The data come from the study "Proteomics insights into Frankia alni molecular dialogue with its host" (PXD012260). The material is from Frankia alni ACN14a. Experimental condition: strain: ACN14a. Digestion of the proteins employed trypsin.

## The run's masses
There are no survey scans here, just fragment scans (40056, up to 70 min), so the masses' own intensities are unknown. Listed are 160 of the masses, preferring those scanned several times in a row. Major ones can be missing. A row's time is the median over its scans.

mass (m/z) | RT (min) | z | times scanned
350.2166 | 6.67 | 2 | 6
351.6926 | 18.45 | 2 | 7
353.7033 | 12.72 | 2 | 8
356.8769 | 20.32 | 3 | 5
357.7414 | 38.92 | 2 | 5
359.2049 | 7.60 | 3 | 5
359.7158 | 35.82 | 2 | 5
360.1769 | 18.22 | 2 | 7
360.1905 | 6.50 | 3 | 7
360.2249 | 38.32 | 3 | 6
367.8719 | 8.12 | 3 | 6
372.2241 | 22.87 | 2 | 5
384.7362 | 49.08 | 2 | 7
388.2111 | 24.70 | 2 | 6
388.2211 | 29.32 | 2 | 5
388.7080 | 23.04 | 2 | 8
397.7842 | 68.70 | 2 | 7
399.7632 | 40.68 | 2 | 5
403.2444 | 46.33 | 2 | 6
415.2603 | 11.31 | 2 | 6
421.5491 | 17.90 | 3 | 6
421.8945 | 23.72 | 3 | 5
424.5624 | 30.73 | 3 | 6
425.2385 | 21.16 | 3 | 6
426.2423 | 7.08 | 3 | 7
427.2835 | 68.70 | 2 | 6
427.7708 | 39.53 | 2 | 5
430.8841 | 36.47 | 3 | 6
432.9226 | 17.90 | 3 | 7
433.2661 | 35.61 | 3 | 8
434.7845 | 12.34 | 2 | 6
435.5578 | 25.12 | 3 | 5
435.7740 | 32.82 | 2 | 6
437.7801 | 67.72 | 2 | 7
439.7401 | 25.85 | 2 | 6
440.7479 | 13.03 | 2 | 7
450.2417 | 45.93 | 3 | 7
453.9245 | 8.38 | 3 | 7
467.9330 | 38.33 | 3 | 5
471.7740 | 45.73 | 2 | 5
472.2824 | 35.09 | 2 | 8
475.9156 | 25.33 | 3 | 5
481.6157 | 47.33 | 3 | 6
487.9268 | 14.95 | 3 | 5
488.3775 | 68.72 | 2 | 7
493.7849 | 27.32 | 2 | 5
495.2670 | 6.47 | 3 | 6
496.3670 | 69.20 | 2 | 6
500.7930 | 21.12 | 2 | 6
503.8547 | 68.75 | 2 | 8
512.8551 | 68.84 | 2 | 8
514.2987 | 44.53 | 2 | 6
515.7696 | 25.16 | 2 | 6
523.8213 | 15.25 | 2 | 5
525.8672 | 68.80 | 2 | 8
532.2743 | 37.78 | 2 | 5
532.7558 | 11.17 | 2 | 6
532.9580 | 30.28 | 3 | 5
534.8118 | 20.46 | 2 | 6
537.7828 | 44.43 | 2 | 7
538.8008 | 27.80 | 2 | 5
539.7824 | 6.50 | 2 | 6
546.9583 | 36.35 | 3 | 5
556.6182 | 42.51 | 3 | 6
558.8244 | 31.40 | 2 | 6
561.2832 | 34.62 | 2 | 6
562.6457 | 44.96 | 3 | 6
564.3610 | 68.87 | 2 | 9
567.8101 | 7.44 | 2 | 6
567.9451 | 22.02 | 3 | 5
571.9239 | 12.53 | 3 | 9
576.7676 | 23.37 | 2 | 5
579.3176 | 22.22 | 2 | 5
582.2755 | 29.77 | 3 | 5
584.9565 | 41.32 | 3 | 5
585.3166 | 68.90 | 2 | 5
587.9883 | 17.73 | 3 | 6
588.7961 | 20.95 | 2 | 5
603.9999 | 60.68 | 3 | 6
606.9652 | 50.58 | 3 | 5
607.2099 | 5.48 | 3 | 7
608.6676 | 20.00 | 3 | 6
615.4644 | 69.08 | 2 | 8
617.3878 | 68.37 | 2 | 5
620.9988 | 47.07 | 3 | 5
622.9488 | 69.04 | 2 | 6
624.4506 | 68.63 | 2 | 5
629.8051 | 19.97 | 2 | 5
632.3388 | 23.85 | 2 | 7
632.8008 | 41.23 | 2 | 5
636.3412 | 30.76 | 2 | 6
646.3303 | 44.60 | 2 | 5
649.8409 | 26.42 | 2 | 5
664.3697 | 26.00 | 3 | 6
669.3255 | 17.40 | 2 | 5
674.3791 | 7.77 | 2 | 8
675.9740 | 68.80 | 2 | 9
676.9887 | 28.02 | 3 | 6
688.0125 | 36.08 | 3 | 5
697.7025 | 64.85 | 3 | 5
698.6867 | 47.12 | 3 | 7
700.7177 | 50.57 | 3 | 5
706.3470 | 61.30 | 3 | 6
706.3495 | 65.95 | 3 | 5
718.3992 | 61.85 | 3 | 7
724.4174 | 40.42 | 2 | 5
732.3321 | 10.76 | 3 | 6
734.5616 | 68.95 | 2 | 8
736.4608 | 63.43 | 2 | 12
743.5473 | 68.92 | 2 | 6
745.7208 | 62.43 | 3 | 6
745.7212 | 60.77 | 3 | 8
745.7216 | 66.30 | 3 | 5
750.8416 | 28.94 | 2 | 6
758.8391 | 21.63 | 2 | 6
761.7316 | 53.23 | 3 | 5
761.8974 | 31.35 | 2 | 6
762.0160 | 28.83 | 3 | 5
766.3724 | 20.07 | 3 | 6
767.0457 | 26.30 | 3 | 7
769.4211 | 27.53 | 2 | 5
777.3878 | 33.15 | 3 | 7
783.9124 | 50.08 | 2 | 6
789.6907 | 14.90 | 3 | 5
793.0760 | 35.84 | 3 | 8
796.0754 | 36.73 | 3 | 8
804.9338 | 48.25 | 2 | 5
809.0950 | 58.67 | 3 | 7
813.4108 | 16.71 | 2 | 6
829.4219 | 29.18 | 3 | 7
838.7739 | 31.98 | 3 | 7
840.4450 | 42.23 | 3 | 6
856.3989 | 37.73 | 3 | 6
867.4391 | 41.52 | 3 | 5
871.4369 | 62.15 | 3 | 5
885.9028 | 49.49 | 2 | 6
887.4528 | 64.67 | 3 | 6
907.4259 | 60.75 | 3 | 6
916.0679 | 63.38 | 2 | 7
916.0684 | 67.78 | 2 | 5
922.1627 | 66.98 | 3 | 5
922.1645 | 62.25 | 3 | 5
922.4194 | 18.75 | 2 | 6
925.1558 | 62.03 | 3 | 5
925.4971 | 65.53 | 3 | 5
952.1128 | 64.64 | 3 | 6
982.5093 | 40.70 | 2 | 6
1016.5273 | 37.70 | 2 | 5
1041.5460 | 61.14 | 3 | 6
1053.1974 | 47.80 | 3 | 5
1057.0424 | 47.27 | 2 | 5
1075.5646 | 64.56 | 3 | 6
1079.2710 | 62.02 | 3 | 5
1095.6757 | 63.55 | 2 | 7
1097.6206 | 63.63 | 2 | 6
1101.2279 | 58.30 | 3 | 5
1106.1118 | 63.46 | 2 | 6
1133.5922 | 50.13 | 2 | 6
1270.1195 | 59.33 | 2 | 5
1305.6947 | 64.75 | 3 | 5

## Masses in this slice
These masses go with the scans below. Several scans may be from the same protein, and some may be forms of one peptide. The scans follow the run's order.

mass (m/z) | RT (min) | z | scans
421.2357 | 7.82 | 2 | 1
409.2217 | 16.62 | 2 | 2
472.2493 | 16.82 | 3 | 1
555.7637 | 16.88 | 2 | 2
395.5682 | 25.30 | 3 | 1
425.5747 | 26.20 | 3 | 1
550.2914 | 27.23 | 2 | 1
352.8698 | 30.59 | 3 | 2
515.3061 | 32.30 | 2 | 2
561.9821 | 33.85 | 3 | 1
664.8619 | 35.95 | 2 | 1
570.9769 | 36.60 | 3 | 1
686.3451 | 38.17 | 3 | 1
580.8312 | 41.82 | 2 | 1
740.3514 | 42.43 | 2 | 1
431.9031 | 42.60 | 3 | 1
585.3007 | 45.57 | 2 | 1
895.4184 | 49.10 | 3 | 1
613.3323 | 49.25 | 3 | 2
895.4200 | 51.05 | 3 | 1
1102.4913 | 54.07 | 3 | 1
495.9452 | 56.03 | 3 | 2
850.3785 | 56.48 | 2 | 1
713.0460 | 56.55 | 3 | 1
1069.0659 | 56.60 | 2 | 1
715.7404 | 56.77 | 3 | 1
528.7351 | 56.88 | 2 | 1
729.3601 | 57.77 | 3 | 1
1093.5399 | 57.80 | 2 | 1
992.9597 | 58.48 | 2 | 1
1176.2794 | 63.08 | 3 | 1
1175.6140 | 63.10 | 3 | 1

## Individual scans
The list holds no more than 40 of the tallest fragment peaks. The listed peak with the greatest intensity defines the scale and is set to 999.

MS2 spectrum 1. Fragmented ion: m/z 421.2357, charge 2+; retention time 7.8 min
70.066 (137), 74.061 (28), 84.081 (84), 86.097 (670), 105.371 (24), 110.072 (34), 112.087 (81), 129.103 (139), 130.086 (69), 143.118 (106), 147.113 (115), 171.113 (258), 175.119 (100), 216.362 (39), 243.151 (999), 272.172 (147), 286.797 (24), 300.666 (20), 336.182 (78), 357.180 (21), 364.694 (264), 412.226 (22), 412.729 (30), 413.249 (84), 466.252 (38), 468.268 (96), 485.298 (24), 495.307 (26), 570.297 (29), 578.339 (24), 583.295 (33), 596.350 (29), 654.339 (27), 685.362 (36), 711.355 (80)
Leading candidate: LGADGRPR
Posterior probability: 99%
Assignments: {"175.12": "y1", "272.17": "y2", "485.30": "y4", "243.15": "y4++", "300.67": "y5++", "336.18": "y6++", "364.69": "y7++", "171.11": "b2", "357.18": "b4", "570.30": "b6", "468.27": "y4-NH3", "583.30": "y5-NH3", "654.34": "y6-NH3", "711.36": "y7-NH3", "143.12": "a2", "412.23": "p-H2O++", "412.73": "p-NH3++", "70.07": "imm. P", "86.10": "imm. L/I", "112.09": "imm. R-NH3"}

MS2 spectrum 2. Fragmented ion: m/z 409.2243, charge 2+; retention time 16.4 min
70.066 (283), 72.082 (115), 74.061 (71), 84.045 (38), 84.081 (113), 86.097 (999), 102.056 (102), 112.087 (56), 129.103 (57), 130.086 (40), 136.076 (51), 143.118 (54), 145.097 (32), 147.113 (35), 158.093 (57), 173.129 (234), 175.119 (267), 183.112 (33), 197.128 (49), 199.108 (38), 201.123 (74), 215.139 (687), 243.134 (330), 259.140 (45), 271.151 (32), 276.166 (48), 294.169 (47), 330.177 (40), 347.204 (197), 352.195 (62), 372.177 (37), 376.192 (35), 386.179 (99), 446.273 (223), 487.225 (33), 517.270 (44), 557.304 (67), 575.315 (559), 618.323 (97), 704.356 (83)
Leading candidate: LEEVATR
Posterior probability: 99%
Assignments: {"175.12": "y1", "276.17": "y2", "347.20": "y3", "446.27": "y4", "575.32": "y5", "704.36": "y6", "243.13": "b2", "372.18": "b3", "158.09": "y1-NH3", "259.14": "y2-NH3", "330.18": "y3-NH3", "557.30": "y5-H2O", "215.14": "a2", "72.08": "imm. V", "74.06": "imm. T", "84.05": "imm. E-H2O", "86.10": "imm. L/I", "102.06": "imm. E", "112.09": "imm. R-NH3"}

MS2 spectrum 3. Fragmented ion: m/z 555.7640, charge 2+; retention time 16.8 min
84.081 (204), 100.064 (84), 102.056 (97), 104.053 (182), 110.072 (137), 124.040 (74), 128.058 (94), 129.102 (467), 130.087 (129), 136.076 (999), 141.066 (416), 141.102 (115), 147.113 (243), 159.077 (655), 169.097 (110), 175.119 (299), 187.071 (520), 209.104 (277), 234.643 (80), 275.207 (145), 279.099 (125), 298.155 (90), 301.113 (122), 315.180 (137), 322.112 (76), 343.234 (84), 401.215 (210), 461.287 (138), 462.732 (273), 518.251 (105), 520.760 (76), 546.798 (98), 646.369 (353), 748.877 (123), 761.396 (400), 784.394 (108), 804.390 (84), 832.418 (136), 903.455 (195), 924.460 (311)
Leading candidate: GEYDGQWKK
Posterior probability: 99%
Assignments: {"147.11": "y1", "275.21": "y2", "461.29": "y3", "646.37": "y5", "761.40": "y6", "924.46": "y7", "462.73": "y7++", "187.07": "b2", "129.10": "y1-H2O", "130.09": "y1-NH3", "518.25": "y8-H2O++", "159.08": "a2", "279.10": "internal YD", "301.11": "internal DGQ", "315.18": "internal WK", "84.08": "imm. K-NH3", "102.06": "imm. E", "136.08": "imm. Y"}

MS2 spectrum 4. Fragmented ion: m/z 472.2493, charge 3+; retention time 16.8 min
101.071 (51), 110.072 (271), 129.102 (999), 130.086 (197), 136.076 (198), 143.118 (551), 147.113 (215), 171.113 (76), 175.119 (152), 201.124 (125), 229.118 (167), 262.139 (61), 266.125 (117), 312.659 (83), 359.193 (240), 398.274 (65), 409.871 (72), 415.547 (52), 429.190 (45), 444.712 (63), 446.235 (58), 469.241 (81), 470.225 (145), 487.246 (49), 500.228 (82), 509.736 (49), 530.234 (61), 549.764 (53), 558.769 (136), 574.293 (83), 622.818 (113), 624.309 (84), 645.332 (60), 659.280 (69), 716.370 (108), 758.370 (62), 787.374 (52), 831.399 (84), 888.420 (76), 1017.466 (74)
Leading candidate: GLKVETYHQPDK
Posterior probability: 99%
Assignments: {"147.11": "y1", "262.14": "y2", "359.19": "y3", "487.25": "y4", "624.31": "y5", "312.66": "y5++", "787.37": "y6", "888.42": "y7", "444.71": "y7++", "1017.47": "y8", "558.77": "y9++", "622.82": "y10++", "415.55": "y10+++", "171.11": "b2", "398.27": "b4", "129.10": "y1-H2O", "130.09": "y1-NH3", "469.24": "y4-H2O", "470.23": "y4-NH3", "500.23": "y8-H2O++", "549.76": "y9-H2O++", "143.12": "a2", "201.12": "internal VE-CO", "229.12": "internal VE", "266.13": "internal HQ", "429.19": "internal YHQ", "530.23": "internal TYHQ", "101.07": "imm. Q", "110.07": "imm. H", "136.08": "imm. Y"}

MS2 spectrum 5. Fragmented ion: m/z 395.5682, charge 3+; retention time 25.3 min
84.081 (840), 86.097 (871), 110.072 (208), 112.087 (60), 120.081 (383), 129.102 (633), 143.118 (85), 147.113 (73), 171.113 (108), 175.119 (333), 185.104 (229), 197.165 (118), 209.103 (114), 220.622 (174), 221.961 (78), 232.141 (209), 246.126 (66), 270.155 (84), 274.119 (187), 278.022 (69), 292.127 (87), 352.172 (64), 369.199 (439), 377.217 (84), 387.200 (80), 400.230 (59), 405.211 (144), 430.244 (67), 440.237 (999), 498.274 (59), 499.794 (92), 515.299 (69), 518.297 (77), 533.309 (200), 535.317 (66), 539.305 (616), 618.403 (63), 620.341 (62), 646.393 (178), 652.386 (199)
Leading candidate: KLGSFLVAHGR
Posterior probability: 99%
Assignments: {"175.12": "y1", "232.14": "y2", "369.20": "y3", "185.10": "y3++", "440.24": "y4", "220.62": "y4++", "539.31": "y5", "270.16": "y5++", "652.39": "y6", "400.23": "y7++", "533.31": "b5", "646.39": "b6", "352.17": "y3-NH3", "515.30": "b5-H2O", "143.12": "internal LG-CO", "171.11": "internal LG", "209.10": "internal AH", "274.12": "internal GSF-H2O", "292.13": "internal GSF", "405.21": "internal LGSF", "84.08": "imm. K-NH3", "86.10": "imm. L/I", "110.07": "imm. H", "112.09": "imm. R-NH3", "120.08": "imm. F"}

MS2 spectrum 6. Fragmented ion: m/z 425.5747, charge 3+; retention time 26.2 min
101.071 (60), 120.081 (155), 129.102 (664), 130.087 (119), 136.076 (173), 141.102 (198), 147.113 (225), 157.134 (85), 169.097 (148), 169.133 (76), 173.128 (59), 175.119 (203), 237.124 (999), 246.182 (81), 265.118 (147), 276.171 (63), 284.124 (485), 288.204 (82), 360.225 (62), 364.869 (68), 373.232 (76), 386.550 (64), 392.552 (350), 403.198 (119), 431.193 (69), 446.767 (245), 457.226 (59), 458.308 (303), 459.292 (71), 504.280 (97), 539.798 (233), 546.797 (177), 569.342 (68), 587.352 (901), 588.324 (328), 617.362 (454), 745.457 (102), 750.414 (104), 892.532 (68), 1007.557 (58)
Leading candidate: VPADFKGTVNVK
Posterior probability: 99%
Assignments: {"147.11": "y1", "246.18": "y2", "360.23": "y3", "459.29": "y4", "617.36": "y6", "745.46": "y7", "373.23": "y7++", "892.53": "y8", "446.77": "y8++", "1007.56": "y9", "504.28": "y9++", "539.80": "y10++", "588.32": "y11++", "392.55": "y11+++", "129.10": "y1-H2O", "130.09": "y1-NH3", "169.13": "a2", "284.12": "internal PAD", "431.19": "internal PADF", "120.08": "imm. F"}

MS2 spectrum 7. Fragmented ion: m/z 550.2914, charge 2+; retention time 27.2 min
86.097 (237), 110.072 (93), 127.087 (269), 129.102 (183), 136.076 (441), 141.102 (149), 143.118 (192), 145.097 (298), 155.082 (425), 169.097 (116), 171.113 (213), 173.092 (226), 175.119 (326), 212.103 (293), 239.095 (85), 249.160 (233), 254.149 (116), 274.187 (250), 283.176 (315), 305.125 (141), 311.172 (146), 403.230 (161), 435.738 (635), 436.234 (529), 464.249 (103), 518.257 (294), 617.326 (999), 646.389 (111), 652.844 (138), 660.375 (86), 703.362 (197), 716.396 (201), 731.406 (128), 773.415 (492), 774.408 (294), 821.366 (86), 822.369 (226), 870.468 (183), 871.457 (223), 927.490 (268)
Leading candidate: ATGPGVVDEVR
Posterior probability: 99%
Assignments: {"175.12": "y1", "274.19": "y2", "403.23": "y3", "518.26": "y4", "617.33": "y5", "716.40": "y6", "773.42": "y7", "870.47": "y8", "435.74": "y8++", "927.49": "y9", "464.25": "y9++", "173.09": "b2", "155.08": "b2-H2O", "212.10": "b3-H2O", "145.10": "a2", "254.15": "internal PGV", "311.17": "internal GPGV"}

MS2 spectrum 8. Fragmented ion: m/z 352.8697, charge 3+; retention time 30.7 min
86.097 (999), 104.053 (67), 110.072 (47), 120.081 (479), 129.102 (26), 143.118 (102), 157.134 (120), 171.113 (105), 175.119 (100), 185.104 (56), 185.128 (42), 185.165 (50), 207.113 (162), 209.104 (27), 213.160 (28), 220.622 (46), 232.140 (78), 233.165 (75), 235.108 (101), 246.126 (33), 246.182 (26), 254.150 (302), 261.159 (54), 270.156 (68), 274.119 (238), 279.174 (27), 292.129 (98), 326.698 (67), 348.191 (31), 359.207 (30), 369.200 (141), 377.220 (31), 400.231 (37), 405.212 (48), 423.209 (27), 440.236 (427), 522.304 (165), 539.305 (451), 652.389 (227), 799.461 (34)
Relative to scan 5, the neutral mass is about 128.10 Da lighter. Shared peaks include scan 5's y3, y3++, y4, y4++, y5, y5++, y6 and y7++. Moved by the same mass: that scan's b5 to 405.21 (b4 here).
Leading candidate: LGSFLVAHGR
Posterior probability: 99%
Assignments: {"175.12": "y1", "232.14": "y2", "369.20": "y3", "185.10": "y3++", "440.24": "y4", "220.62": "y4++", "539.31": "y5", "270.16": "y5++", "652.39": "y6", "326.70": "y6++", "799.46": "y7", "400.23": "y7++", "171.11": "b2", "405.21": "b4", "423.21": "y4-NH3", "143.12": "a2", "377.22": "a4", "185.17": "internal LV-CO", "207.11": "internal SF-CO", "209.10": "internal AH", "213.16": "internal LV", "233.17": "internal FL-CO", "235.11": "internal SF", "261.16": "internal FL", "274.12": "internal GSF-H2O", "292.13": "internal GSF", "348.19": "internal SFL", "86.10": "imm. L/I", "110.07": "imm. H", "120.08": "imm. F"}

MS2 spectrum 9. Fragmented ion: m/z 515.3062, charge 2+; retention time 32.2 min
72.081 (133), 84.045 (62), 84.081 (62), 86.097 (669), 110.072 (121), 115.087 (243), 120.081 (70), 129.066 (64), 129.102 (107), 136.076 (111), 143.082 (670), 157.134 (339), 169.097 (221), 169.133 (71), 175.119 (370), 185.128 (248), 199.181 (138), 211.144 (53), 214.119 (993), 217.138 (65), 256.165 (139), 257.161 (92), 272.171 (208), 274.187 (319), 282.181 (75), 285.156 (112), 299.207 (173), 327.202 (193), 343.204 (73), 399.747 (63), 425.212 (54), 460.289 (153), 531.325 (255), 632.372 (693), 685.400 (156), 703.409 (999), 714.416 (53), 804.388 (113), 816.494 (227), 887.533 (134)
Leading candidate: AAALATATALR
Posterior probability: 99%
Assignments: {"175.12": "y1", "460.29": "y4", "531.33": "y5", "632.37": "y6", "703.41": "y7", "816.49": "y8", "887.53": "y9", "143.08": "b2", "214.12": "b3", "327.20": "b4", "257.16": "y5-H2O++", "685.40": "y7-H2O", "343.20": "y7-H2O++", "399.75": "y8-H2O++", "115.09": "a2", "299.21": "a4", "157.13": "internal AL-CO", "185.13": "internal AL", "256.17": "internal AAL", "86.10": "imm. L/I"}

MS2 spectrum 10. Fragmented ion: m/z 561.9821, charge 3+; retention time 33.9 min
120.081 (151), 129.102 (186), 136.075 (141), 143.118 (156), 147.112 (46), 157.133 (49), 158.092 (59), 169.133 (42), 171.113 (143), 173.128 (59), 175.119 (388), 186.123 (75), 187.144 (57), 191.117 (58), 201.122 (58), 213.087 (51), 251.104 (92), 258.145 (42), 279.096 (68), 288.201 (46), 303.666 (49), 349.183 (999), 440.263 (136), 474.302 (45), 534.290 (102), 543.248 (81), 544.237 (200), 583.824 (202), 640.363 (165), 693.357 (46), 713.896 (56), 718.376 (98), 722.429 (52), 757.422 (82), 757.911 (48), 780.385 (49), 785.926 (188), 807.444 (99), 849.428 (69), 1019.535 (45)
Compared with scan 8, the neutral mass is about 627.34 Da heavier. Recurring here: scan 8's b2 and y1. Moved by the same mass, divided by the ion's charge: that scan's y4++ to 534.29 (y10++ here), y5++ to 583.82 (y11++ here), y6++ to 640.36 (y12++ here), y7++ to 713.90 (y13++ here).
Leading candidate: LGSFLVAHGRGDSIVR
Posterior probability: 99%
Assignments: {"175.12": "y1", "474.30": "y4", "534.29": "y10++", "583.82": "y11++", "640.36": "y12++", "713.90": "y13++", "757.42": "y14++", "785.93": "y15++", "171.11": "b2", "258.15": "b3", "158.09": "y1-NH3", "807.44": "b8-H2O", "143.12": "a2", "120.08": "imm. F"}

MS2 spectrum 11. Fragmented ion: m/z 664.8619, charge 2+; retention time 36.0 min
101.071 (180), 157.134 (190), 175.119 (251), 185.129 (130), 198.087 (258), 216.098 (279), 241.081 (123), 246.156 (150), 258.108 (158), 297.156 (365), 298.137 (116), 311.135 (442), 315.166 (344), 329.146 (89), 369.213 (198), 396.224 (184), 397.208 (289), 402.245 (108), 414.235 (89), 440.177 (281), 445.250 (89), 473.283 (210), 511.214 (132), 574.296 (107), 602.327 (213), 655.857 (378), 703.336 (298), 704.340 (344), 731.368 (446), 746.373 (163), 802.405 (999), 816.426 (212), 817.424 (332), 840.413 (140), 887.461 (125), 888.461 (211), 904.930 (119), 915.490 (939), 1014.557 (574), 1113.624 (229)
Leading candidate: QSVVLAEEAGVAR
Posterior probability: 99%
Assignments: {"175.12": "y1", "246.16": "y2", "402.25": "y4", "473.28": "y5", "602.33": "y6", "731.37": "y7", "802.41": "y8", "915.49": "y9", "1014.56": "y10", "1113.62": "y11", "216.10": "b2", "315.17": "b3", "414.24": "b4", "198.09": "b2-H2O", "297.16": "b3-H2O", "298.14": "b3-NH3", "396.22": "b4-H2O", "397.21": "b4-NH3", "101.07": "a1", "655.86": "p-H2O++", "157.13": "internal LA-CO", "185.13": "internal LA", "258.11": "internal EAG"}

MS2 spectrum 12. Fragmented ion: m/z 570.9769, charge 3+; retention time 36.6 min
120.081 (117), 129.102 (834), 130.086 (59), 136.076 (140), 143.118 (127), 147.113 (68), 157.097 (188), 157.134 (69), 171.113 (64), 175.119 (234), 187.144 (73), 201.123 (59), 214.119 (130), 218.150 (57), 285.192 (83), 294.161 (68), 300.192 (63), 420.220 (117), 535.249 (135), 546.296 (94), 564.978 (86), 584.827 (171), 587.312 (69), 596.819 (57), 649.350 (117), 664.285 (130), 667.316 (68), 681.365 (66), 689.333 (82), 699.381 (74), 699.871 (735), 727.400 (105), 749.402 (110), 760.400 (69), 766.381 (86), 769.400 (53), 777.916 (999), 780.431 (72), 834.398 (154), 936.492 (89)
Leading candidate: GVGVTELRAEGAGPLER
Posterior probability: 90%
Assignments: {"175.12": "y1", "699.38": "y7", "584.83": "y11++", "649.35": "y12++", "699.87": "y13++", "749.40": "y14++", "777.92": "y15++", "157.10": "b2", "214.12": "b3", "681.37": "y7-H2O", "769.40": "y15-NH3++", "760.40": "b16-NH3++", "129.10": "a2", "564.98": "p-H2O+++", "201.12": "internal VT"}

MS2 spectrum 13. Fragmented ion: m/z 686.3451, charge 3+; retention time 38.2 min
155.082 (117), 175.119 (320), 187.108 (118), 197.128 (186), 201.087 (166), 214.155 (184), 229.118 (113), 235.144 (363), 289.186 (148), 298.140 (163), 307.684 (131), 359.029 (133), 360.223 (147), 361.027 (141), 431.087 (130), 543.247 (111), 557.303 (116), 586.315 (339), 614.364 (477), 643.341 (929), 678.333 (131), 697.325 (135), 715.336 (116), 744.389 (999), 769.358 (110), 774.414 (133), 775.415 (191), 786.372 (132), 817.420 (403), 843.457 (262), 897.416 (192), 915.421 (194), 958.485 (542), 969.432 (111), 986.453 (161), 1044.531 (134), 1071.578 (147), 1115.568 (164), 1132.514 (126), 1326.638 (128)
Leading candidate: ATQGNATAAEALDVTGPEAAAK
Posterior probability: 99%
Assignments: {"289.19": "y3", "360.22": "y4", "586.32": "y6", "643.34": "y7", "744.39": "y8", "843.46": "y9", "958.49": "y10", "1071.58": "y11", "543.25": "b6", "715.34": "b8", "786.37": "b9", "915.42": "b10", "986.45": "b11", "155.08": "b2-H2O", "697.33": "b8-H2O", "769.36": "b9-NH3", "897.42": "b10-H2O", "969.43": "b11-NH3", "201.09": "internal AE", "229.12": "internal LD", "298.14": "internal PEA"}

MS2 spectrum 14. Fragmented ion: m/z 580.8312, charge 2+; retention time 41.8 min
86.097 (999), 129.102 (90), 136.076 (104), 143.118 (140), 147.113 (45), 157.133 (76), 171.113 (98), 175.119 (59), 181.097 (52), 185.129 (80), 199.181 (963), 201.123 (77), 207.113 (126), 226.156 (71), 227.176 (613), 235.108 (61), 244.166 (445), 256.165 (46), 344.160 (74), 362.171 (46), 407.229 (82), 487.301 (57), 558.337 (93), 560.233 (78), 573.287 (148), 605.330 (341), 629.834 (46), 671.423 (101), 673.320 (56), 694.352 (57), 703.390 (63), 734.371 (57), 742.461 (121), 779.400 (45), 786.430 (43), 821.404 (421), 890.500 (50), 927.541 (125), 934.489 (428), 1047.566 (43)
Leading candidate: LLISEPTYPK
Posterior probability: 99%
Assignments: {"147.11": "y1", "244.17": "y2", "407.23": "y3", "605.33": "y5", "734.37": "y6", "821.40": "y7", "934.49": "y8", "1047.57": "y9", "227.18": "b2", "129.10": "y1-H2O", "226.16": "y2-H2O", "199.18": "a2", "201.12": "internal IS", "344.16": "internal PTY-H2O", "362.17": "internal PTY", "86.10": "imm. L/I", "136.08": "imm. Y"}
Another precursor seems to contribute: AYGQALAALGAR/2 at m/z 581.32, with y1 175.12, b2 235.11, y5 487.30, y6 558.34, y7 671.42, y8 742.46, y10 927.54

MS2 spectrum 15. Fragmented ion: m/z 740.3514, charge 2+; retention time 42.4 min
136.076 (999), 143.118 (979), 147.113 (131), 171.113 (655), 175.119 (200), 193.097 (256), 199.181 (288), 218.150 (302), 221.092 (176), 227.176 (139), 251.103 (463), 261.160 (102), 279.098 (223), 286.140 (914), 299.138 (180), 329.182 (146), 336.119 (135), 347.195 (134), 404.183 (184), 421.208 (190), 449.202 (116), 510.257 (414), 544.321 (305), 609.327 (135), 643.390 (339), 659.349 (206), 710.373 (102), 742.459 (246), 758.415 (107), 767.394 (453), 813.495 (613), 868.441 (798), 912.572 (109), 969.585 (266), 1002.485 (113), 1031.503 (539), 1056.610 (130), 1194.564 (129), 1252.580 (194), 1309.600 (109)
Leading candidate: GLDYYTGTVYEAK
Posterior probability: 99%
Assignments: {"147.11": "y1", "218.15": "y2", "347.20": "y3", "510.26": "y4", "609.33": "y5", "710.37": "y6", "767.39": "y7", "868.44": "y8", "1031.50": "y9", "1194.56": "y10", "1309.60": "y11", "171.11": "b2", "286.14": "b3", "449.20": "b4", "329.18": "y3-H2O", "143.12": "a2", "421.21": "a4", "251.10": "internal DY-CO", "279.10": "internal DY", "136.08": "imm. Y"}
Another precursor seems to contribute: GYDSSGVAVVGAGALR/2 at m/z 739.88, with y1 175.12, b2 221.09, b3 336.12, y6 544.32, y7 643.39, y8 742.46, y9 813.50, y11 969.59, y12 1056.61

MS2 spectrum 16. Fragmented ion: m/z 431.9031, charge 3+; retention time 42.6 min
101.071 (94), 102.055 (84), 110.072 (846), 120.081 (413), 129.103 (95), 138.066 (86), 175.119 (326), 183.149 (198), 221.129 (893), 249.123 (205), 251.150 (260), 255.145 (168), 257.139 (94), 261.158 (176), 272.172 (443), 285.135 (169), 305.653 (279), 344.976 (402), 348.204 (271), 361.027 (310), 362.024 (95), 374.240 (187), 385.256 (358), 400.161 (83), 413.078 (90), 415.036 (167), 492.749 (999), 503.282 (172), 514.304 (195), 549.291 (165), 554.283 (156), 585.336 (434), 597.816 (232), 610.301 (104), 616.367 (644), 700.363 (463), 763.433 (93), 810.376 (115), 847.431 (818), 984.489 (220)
Leading candidate: VPLHFDAELPR
Posterior probability: 99%
Assignments: {"175.12": "y1", "272.17": "y2", "385.26": "y3", "585.34": "y5", "700.36": "y6", "847.43": "y7", "984.49": "y8", "492.75": "y8++", "549.29": "y9++", "597.82": "y10++", "255.15": "y2-NH3", "251.15": "internal LH", "257.14": "internal HF-CO", "285.14": "internal HF", "348.20": "internal PLH", "400.16": "internal HFD", "610.30": "internal PLHFD", "102.06": "imm. E", "110.07": "imm. H", "120.08": "imm. F"}
Another precursor seems to contribute: TFLELGGK/2 at m/z 432.74, with b2 249.12, y3 261.16, y4 374.24, y5 503.28, y6 616.37, y7 763.43

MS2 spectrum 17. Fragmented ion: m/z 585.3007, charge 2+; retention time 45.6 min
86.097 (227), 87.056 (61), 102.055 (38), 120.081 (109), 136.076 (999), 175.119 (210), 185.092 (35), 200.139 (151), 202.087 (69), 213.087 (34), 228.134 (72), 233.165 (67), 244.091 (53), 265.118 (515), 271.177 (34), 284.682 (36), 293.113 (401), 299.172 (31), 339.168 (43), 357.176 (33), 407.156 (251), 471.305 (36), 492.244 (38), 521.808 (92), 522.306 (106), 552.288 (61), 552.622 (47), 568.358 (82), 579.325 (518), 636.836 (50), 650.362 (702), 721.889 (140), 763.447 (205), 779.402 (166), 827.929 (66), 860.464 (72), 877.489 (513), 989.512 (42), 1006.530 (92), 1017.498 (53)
Leading candidate: YENLAGSFIR
Posterior probability: 99%
Assignments: {"175.12": "y1", "522.31": "y4", "579.33": "y5", "650.36": "y6", "763.45": "y7", "877.49": "y8", "1006.53": "y9", "293.11": "b2", "407.16": "b3", "271.18": "y2-NH3", "860.46": "y8-NH3", "989.51": "y9-NH3", "265.12": "a2", "200.14": "internal NL-CO", "228.13": "internal NL", "244.09": "internal EN", "299.17": "internal NLA", "339.17": "internal ENL-H2O", "357.18": "internal ENL", "86.10": "imm. L/I", "87.06": "imm. N", "102.06": "imm. E", "120.08": "imm. F", "136.08": "imm. Y"}

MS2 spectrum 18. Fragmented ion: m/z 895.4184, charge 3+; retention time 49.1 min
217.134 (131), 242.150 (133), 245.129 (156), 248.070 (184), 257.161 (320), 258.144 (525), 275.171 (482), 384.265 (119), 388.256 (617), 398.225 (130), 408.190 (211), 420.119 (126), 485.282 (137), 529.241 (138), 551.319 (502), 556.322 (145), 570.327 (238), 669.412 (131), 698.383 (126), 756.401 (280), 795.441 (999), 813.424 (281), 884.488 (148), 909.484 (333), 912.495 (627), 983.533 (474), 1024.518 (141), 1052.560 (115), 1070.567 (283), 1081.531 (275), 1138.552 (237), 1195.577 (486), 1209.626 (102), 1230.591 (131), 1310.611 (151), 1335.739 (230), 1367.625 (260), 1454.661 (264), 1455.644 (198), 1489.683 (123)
Leading candidate: KVGVGEWGVASC(cam)SGDGGGDNPFYIQK
Posterior probability: 99%
Assignments: {"275.17": "y2", "388.26": "y3", "551.32": "y4", "698.38": "y5", "795.44": "y6", "398.23": "y6++", "909.48": "y7", "1024.52": "y8", "1081.53": "y9", "1138.55": "y10", "1195.58": "y11", "1310.61": "y12", "1367.63": "y13", "1454.66": "y14", "384.27": "b4", "570.33": "b6", "756.40": "b7", "813.42": "b8", "912.50": "b9", "983.53": "b10", "1070.57": "b11", "1230.59": "b12", "1489.68": "b15", "257.16": "y2-H2O", "258.14": "y2-NH3", "1052.56": "b11-H2O", "217.13": "internal PF-CO", "242.15": "internal IQ", "245.13": "internal PF", "248.07": "internal SC(cam)", "408.19": "internal PFY", "420.12": "internal C(cam)SGD"}

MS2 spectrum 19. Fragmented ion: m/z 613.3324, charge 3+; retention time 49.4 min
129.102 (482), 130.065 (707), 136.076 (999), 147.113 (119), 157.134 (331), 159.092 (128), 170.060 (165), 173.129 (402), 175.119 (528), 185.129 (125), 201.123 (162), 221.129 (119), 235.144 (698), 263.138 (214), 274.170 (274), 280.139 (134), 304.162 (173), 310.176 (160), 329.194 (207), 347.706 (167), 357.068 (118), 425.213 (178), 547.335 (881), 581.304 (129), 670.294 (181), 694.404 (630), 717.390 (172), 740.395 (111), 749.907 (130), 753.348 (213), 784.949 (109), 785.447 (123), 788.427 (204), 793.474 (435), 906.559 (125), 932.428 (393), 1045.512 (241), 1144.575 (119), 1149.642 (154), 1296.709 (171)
Leading candidate: YVAAHFNELVFPFKR
Posterior probability: 99%
Assignments: {"175.12": "y1", "547.34": "y4", "274.17": "y4++", "694.40": "y5", "347.71": "y5++", "793.47": "y6", "906.56": "y7", "1149.64": "y9", "1296.71": "y10", "717.39": "y11++", "788.43": "y13++", "263.14": "b2", "932.43": "b8", "1045.51": "b9", "1144.58": "b10", "235.14": "a2", "280.14": "internal AAH", "136.08": "imm. Y"}

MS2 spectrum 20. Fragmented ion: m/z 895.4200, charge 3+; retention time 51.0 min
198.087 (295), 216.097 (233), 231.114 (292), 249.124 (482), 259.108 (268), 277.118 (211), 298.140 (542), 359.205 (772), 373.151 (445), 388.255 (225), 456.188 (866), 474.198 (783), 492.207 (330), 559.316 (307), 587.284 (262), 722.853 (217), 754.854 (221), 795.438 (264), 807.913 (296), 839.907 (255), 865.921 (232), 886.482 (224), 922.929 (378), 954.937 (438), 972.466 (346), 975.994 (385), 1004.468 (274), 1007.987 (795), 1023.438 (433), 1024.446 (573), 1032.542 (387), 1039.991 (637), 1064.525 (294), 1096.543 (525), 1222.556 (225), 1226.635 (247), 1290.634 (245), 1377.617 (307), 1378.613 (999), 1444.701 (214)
Leading candidate: KVGVGEWGVASC(cam)SGDGGGDNPFYIQK
Posterior probability: 60%
Assignments: {"388.26": "y3", "795.44": "y6", "1064.53": "y9-NH3"}

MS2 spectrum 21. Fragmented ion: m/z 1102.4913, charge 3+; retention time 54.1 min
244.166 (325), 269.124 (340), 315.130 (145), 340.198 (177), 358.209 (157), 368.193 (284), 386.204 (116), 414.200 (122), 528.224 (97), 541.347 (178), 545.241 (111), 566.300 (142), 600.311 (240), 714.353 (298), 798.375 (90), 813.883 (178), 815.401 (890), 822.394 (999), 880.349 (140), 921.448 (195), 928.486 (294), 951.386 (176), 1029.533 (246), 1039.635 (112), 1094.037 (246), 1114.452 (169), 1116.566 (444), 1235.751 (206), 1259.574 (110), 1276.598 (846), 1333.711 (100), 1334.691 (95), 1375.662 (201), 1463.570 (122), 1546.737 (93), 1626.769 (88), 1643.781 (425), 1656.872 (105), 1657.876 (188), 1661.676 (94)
Leading candidate: AAGDVMGYDAYFSDPTPGNVC(cam)STITNGGQNPK picked at isotope +1
Posterior probability: 99%
Assignments: {"244.17": "y2", "358.21": "y3", "600.31": "y6", "714.35": "y7", "815.40": "y8", "928.49": "y9", "1029.53": "y10", "1116.57": "y11", "1276.60": "y12", "1375.66": "y13", "1546.74": "y15", "1643.78": "y16", "822.39": "y16++", "921.45": "y18++", "315.13": "b4", "414.20": "b5", "545.24": "b6", "880.35": "b9", "951.39": "b10", "1114.45": "b11", "1463.57": "b14", "1661.68": "b16", "340.20": "y3-H2O", "798.38": "y8-NH3", "1259.57": "y12-NH3", "1626.77": "y16-NH3", "813.88": "y16-NH3++", "386.20": "a5", "269.12": "internal PGN", "368.19": "internal PGNV", "528.22": "internal PGNVC(cam)"}

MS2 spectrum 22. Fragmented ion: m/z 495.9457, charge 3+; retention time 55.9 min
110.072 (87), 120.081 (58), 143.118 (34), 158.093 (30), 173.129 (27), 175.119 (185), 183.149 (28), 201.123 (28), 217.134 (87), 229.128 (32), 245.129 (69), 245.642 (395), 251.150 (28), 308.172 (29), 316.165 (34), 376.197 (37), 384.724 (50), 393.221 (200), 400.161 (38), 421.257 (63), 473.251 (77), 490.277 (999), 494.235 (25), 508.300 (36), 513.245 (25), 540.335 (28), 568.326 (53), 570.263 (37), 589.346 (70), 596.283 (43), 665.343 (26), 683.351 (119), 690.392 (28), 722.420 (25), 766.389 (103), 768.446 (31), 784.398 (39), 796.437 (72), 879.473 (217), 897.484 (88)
Leading candidate: LGLHFDLTVPFAR
Posterior probability: 98%
Assignments: {"175.12": "y1", "393.22": "y3", "490.28": "y4", "245.64": "y4++", "589.35": "y5", "690.39": "y6", "421.26": "b4", "568.33": "b5", "683.35": "b6", "796.44": "b7", "897.48": "b8", "158.09": "y1-NH3", "229.13": "y2-NH3", "376.20": "y3-NH3", "473.25": "y4-NH3", "665.34": "b6-H2O", "879.47": "b8-H2O", "143.12": "a2", "768.45": "a7", "173.13": "internal TV-CO", "201.12": "internal TV", "217.13": "internal PF-CO", "245.13": "internal PF", "251.15": "internal LH", "308.17": "internal GLH", "316.17": "internal PFA", "400.16": "internal HFD", "513.25": "internal LHFD", "110.07": "imm. H", "120.08": "imm. F"}

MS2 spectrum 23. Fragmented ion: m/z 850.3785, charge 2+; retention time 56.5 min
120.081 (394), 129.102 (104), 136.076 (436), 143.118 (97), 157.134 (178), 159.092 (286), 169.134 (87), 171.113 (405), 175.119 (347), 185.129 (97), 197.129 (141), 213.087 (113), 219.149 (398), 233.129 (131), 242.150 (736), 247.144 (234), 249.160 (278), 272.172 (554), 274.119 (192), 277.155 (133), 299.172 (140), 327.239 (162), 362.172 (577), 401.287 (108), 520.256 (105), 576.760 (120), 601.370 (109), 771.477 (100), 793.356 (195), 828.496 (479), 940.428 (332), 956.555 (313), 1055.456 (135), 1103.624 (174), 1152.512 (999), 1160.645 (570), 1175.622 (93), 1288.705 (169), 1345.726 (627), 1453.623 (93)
Leading candidate: FVDWPDFGSIC(cam)SGGR
Posterior probability: 99%
Assignments: {"175.12": "y1", "793.36": "y8", "940.43": "y9", "1055.46": "y10", "1152.51": "y11", "576.76": "y11++", "1453.62": "y13", "247.14": "b2", "362.17": "b3", "219.15": "a2", "120.08": "imm. F", "159.09": "imm. W"}
Another precursor seems to contribute: VAAIGQGFQGGLAELIR/2 at m/z 850.48, with b2 171.11, b3 242.15, y3 401.29, y5 601.37, y7 771.48, y8 828.50, y9 956.56, y10 1103.62, y11 1160.65, y12 1288.71, y13 1345.73

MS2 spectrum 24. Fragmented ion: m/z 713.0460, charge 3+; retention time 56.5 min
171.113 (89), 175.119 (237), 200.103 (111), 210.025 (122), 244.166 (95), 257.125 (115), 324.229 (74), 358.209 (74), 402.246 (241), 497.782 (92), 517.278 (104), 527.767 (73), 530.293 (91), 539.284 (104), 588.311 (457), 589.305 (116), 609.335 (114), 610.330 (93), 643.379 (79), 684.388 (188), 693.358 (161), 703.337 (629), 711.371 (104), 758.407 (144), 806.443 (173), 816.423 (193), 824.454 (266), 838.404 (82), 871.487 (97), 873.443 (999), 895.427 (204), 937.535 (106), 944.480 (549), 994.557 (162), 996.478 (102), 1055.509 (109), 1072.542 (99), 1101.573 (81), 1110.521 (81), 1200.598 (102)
Leading candidate: IGPDGVATLLGAQAGLDADQVR
Posterior probability: 99%
Assignments: {"175.12": "y1", "402.25": "y3", "517.28": "y4", "588.31": "y5", "703.34": "y6", "816.42": "y7", "873.44": "y8", "944.48": "y9", "1072.54": "y10", "1200.60": "y12", "171.11": "b2", "539.28": "b6", "711.37": "b8", "824.45": "b9", "937.54": "b10", "994.56": "b11", "1055.51": "y10-NH3", "527.77": "y10-H2O++", "693.36": "b8-H2O", "806.44": "b9-H2O", "200.10": "internal AQ", "257.13": "internal GAQ"}

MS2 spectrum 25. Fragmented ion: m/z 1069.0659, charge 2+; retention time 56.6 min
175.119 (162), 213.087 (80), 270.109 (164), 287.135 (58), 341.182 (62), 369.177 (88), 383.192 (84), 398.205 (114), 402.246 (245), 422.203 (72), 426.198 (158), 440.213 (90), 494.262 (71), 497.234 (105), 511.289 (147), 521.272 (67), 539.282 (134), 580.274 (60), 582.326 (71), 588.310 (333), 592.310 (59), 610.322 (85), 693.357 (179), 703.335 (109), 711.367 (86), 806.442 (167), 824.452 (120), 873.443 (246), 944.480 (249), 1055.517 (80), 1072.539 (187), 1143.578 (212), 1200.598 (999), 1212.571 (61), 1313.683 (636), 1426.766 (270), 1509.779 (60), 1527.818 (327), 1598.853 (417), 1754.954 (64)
The same neutral mass as scan 24, in a different charge state and at about the same time. Recurring here: scan 24's y1, y3, y5, y6, y8, y9, y10 and y12.
Leading candidate: IGPDGVATLLGAQAGLDADQVR
Posterior probability: 99%
Assignments: {"175.12": "y1", "402.25": "y3", "588.31": "y5", "703.34": "y6", "873.44": "y8", "944.48": "y9", "1072.54": "y10", "1143.58": "y11", "1200.60": "y12", "1313.68": "y13", "1426.77": "y14", "1527.82": "y15", "1598.85": "y16", "1754.95": "y18", "383.19": "b4", "440.21": "b5", "539.28": "b6", "610.32": "b7", "711.37": "b8", "824.45": "b9", "1055.52": "y10-NH3", "422.20": "b5-H2O", "521.27": "b6-H2O", "592.31": "b7-H2O", "693.36": "b8-H2O", "806.44": "b9-H2O", "511.29": "a6", "582.33": "a7", "213.09": "internal PD", "270.11": "internal GPD", "369.18": "internal PDGV"}

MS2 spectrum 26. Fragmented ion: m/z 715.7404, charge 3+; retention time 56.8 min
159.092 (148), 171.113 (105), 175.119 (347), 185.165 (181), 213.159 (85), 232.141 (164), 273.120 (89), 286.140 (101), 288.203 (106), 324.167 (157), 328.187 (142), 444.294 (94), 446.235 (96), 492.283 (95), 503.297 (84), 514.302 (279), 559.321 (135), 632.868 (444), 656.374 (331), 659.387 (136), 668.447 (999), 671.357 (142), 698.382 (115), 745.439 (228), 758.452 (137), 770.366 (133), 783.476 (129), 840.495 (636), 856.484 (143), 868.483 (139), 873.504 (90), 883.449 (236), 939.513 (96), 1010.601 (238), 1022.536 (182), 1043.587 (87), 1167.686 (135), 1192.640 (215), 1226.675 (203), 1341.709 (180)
Leading candidate: KVLQGFYEGLGIGDPLAVIR
Posterior probability: 90%
Assignments: {"175.12": "y1", "288.20": "y2", "668.45": "y6", "783.48": "y7", "840.50": "y8", "1010.60": "y10", "1022.54": "b9", "1192.64": "b11", "656.37": "b6-NH3", "171.11": "internal GL", "286.14": "internal IGD"}
Another precursor seems to contribute: VIDLYSVKPVDAATLLEAAR/3 at m/z 715.40, with b2 213.16, b3 328.19, y4 446.24, y5 559.32, y12 1226.68

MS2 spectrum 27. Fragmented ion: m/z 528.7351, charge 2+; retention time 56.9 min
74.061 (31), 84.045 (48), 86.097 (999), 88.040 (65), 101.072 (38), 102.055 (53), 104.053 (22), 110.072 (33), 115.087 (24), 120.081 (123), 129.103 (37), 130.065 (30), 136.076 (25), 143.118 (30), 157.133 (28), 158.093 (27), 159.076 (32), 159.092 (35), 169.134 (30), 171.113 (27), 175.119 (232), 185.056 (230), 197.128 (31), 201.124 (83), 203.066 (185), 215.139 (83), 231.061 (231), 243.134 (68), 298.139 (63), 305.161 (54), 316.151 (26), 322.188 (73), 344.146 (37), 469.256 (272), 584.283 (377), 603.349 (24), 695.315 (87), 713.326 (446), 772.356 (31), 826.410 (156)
Leading candidate: DDLEDFFR
Posterior probability: 99%
Assignments: {"175.12": "y1", "322.19": "y2", "469.26": "y3", "584.28": "y4", "713.33": "y5", "826.41": "y6", "231.06": "b2", "344.15": "b3", "158.09": "y1-NH3", "305.16": "y2-NH3", "695.32": "y5-H2O", "88.04": "a1", "203.07": "a2", "316.15": "a3", "215.14": "internal LE-CO", "243.13": "internal LE", "84.05": "imm. E-H2O", "86.10": "imm. L/I", "102.06": "imm. E", "120.08": "imm. F"}

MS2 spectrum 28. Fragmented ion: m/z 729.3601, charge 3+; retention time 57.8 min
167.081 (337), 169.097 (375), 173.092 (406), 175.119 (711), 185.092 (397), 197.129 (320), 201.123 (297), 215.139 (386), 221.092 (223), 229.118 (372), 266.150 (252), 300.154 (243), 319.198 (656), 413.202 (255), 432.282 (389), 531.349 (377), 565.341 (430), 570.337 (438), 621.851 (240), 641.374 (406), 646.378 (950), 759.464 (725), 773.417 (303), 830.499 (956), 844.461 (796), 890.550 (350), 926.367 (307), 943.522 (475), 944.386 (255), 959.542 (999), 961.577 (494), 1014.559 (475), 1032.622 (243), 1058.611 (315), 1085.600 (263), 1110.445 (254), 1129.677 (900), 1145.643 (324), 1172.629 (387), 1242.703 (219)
Leading candidate: YGFC(cam)SVETPSVEALDVLTAK
Posterior probability: 99%
Assignments: {"319.20": "y3", "432.28": "y4", "531.35": "y5", "646.38": "y6", "759.46": "y7", "830.50": "y8", "959.54": "y9", "1058.61": "y10", "1145.64": "y11", "1242.70": "y12", "621.85": "y12++", "221.09": "b2", "944.39": "b8", "201.12": "y2-NH3", "926.37": "b8-H2O", "167.08": "internal PS-H2O", "173.09": "internal TA", "185.09": "internal PS", "197.13": "internal LT-H2O", "215.14": "internal LT", "229.12": "internal VE", "300.15": "internal VEA", "413.20": "internal PSVE"}

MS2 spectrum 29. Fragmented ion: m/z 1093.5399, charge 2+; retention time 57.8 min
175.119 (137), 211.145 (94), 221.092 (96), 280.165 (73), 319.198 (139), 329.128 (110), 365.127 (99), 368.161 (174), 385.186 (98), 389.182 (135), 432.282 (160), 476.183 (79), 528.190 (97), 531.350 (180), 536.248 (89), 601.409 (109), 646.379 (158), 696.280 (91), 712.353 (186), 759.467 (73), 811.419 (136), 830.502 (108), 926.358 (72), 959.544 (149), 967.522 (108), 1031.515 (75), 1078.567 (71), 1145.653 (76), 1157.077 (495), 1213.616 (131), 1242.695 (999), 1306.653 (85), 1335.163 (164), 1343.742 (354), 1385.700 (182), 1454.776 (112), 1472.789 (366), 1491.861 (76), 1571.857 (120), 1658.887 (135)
The same neutral mass as scan 28, in a different charge state and at about the same time. Recurring here: that scan's y4, y5, y6, y7, y8, y9, y11 and y12.
Leading candidate: YGFC(cam)SVETPSVEALDVLTAK
Posterior probability: 99%
Assignments: {"319.20": "y3", "432.28": "y4", "531.35": "y5", "646.38": "y6", "759.47": "y7", "830.50": "y8", "959.54": "y9", "1145.65": "y11", "1242.70": "y12", "1343.74": "y13", "1472.79": "y14", "1571.86": "y15", "1658.89": "y16", "221.09": "b2", "368.16": "b3", "528.19": "b4", "1454.78": "y14-H2O", "696.28": "b6-H2O", "365.13": "internal GFC(cam)", "476.18": "internal C(cam)SVE"}

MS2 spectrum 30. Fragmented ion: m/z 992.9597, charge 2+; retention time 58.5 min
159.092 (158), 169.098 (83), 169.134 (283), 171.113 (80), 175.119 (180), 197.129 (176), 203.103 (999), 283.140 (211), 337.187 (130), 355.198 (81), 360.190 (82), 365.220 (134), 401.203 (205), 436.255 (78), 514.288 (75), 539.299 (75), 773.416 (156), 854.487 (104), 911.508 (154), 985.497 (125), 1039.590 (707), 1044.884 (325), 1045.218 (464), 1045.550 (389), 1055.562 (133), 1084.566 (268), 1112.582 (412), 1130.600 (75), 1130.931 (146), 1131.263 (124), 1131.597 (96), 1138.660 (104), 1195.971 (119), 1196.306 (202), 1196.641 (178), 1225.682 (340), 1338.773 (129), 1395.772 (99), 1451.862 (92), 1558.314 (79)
Leading candidate: NMATGDQAAADPAAWLPTPS
Posterior probability: 60%
Assignments: {"203.10": "y2", "401.20": "y4", "514.29": "y5", "159.09": "imm. W"}

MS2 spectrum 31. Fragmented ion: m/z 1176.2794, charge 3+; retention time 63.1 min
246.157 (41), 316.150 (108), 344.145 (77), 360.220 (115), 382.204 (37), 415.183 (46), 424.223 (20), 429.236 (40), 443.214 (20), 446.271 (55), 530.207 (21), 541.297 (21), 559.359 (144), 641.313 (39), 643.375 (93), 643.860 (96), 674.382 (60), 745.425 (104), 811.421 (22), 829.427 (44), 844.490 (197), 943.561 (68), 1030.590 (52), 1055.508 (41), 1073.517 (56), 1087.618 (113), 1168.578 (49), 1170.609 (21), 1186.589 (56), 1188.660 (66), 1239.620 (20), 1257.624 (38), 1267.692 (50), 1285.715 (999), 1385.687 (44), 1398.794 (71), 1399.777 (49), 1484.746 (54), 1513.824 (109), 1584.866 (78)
Leading candidate: SDLLTEGLDELAQVLDDLADLPTGSVVADLSIAR picked at isotope +2
Posterior probability: 99%
Assignments: {"246.16": "y2", "446.27": "y4", "559.36": "y5", "674.38": "y6", "745.43": "y7", "844.49": "y8", "943.56": "y9", "1030.59": "y10", "1087.62": "y11", "1188.66": "y12", "1285.72": "y13", "1398.79": "y14", "1513.82": "y15", "1584.87": "y16", "316.15": "b3", "429.24": "b4", "829.43": "b8", "1073.52": "b10", "1186.59": "b11", "1257.62": "b12", "1385.69": "b13", "1484.75": "b14", "1267.69": "y13-H2O", "641.31": "b6-H2O", "811.42": "b8-H2O", "1168.58": "b11-H2O", "1239.62": "b12-H2O", "344.15": "internal LDD", "415.18": "internal EGLD", "443.21": "internal VLDD", "541.30": "internal PTGSVV"}

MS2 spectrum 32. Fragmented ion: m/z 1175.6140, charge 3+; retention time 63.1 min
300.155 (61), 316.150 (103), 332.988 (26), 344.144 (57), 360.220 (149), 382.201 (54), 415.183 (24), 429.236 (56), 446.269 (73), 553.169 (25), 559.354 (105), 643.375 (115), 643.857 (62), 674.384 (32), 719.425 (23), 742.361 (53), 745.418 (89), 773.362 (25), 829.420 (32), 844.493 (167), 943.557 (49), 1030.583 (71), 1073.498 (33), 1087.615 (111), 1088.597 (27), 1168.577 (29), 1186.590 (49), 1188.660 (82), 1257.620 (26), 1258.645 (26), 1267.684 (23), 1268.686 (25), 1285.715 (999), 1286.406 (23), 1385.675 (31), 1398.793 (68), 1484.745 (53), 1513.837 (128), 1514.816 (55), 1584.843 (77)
Leading candidate: SDLLTEGLDELAQVLDDLADLPTGSVVADLSIAR
Posterior probability: 99%
Assignments: {"446.27": "y4", "559.35": "y5", "674.38": "y6", "745.42": "y7", "844.49": "y8", "943.56": "y9", "1030.58": "y10", "1087.62": "y11", "1188.66": "y12", "1285.72": "y13", "1398.79": "y14", "1513.84": "y15", "1584.84": "y16", "316.15": "b3", "429.24": "b4", "829.42": "b8", "1073.50": "b10", "1186.59": "b11", "1257.62": "b12", "1385.68": "b13", "1484.75": "b14", "1267.68": "y13-H2O", "1268.69": "y13-NH3", "1168.58": "b11-H2O", "300.16": "internal EGL", "344.14": "internal LDD", "415.18": "internal EGLD"}

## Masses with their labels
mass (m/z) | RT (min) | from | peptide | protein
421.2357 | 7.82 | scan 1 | LGADGRPR | SIS domain-containing protein (Q0RR87)
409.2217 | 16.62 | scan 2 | LEEVATR | SIS domain-containing protein (Q0RR87)
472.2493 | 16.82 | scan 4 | GLKVETYHQPDK | hisS
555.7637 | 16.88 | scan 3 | GEYDGQWKK | GH26 domain-containing protein (Q0RDF3)
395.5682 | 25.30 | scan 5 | KLGSFLVAHGR | GH26 domain-containing protein (Q0RDF3)
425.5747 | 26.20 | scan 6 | VPADFKGTVNVK | GH26 domain-containing protein (Q0RDF3)
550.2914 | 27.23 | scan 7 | ATGPGVVDEVR | hisS
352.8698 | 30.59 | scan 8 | LGSFLVAHGR | GH26 domain-containing protein (Q0RDF3)
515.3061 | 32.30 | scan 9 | AAALATATALR | hisS
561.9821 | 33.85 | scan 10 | LGSFLVAHGRGDSIVR | GH26 domain-containing protein (Q0RDF3)
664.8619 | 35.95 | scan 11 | QSVVLAEEAGVAR | SIS domain-containing protein (Q0RR87)
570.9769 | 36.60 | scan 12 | GVGVTELRAEGAGPLER | SIS domain-containing protein (Q0RR87)
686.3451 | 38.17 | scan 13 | ATQGNATAAEALDVTGPEAAAK | GH26 domain-containing protein (Q0RDF3)
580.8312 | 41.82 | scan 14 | LLISEPTYPK | GH26 domain-containing protein (Q0RDF3)
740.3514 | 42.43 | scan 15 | GLDYYTGTVYEAK | hisS
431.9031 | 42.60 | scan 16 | VPLHFDAELPR | hisS
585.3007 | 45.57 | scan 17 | YENLAGSFIR | hisS
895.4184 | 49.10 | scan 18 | KVGVGEWGVASC(cam)SGDGGGDNPFYIQK | GH26 domain-containing protein (Q0RDF3)
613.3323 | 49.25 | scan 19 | YVAAHFNELVFPFKR | hisS
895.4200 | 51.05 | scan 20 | KVGVGEWGVASC(cam)SGDGGGDNPFYIQK (uncertain) | GH26 domain-containing protein (Q0RDF3), if the peptide is right
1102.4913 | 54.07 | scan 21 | AAGDVMGYDAYFSDPTPGNVC(cam)STITNGGQNPK picked at isotope +1 | GH26 domain-containing protein (Q0RDF3)
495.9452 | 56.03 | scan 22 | LGLHFDLTVPFAR | hisS
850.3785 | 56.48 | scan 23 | FVDWPDFGSIC(cam)SGGR | hisS
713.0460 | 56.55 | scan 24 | IGPDGVATLLGAQAGLDADQVR | hisS
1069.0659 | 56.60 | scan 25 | IGPDGVATLLGAQAGLDADQVR | hisS
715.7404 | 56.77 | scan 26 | KVLQGFYEGLGIGDPLAVIR | hisS
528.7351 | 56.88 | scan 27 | DDLEDFFR | SIS domain-containing protein (Q0RR87)
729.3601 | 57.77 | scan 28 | YGFC(cam)SVETPSVEALDVLTAK | hisS
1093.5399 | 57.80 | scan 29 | YGFC(cam)SVETPSVEALDVLTAK | hisS
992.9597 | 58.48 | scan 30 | NMATGDQAAADPAAWLPTPS (uncertain) | hisS, if the peptide is right
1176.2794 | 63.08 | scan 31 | SDLLTEGLDELAQVLDDLADLPTGSVVADLSIAR picked at isotope +2 | hisS
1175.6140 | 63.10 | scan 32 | SDLLTEGLDELAQVLDDLADLPTGSVVADLSIAR | hisS

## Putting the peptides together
- Scans 1, 2, 11, 12 and 27: 5 peptides of SIS domain-containing protein (FRAAL1273, Q0RR87). These scans cover residues 35-55, 193-199, 288-295 and 337-353 of its 387 residues.
- Scans 3, 5, 6, 8, 10, 13, 14, 18 and 21: 9 peptides of GH26 domain-containing protein (FRAAL5891, Q0RDF3). These scans cover residues 169-202, 418-427, 438-462, 573-598 and 605-636 of its 650 residues. Scan 20 may belong here too.
- Scans 4, 7, 9, 15, 16, 17, 19, 22, 23, 24, 25, 26, 28, 29, 31 and 32: 13 peptides of Histidine--tRNA ligase (hisS, Q0RDU0). These scans cover residues 40-59, 83-110, 143-153, 175-194, 202-223, 233-243, 249-320, 366-376 and 379-390 of its 440 residues. Scan 30 may belong here too.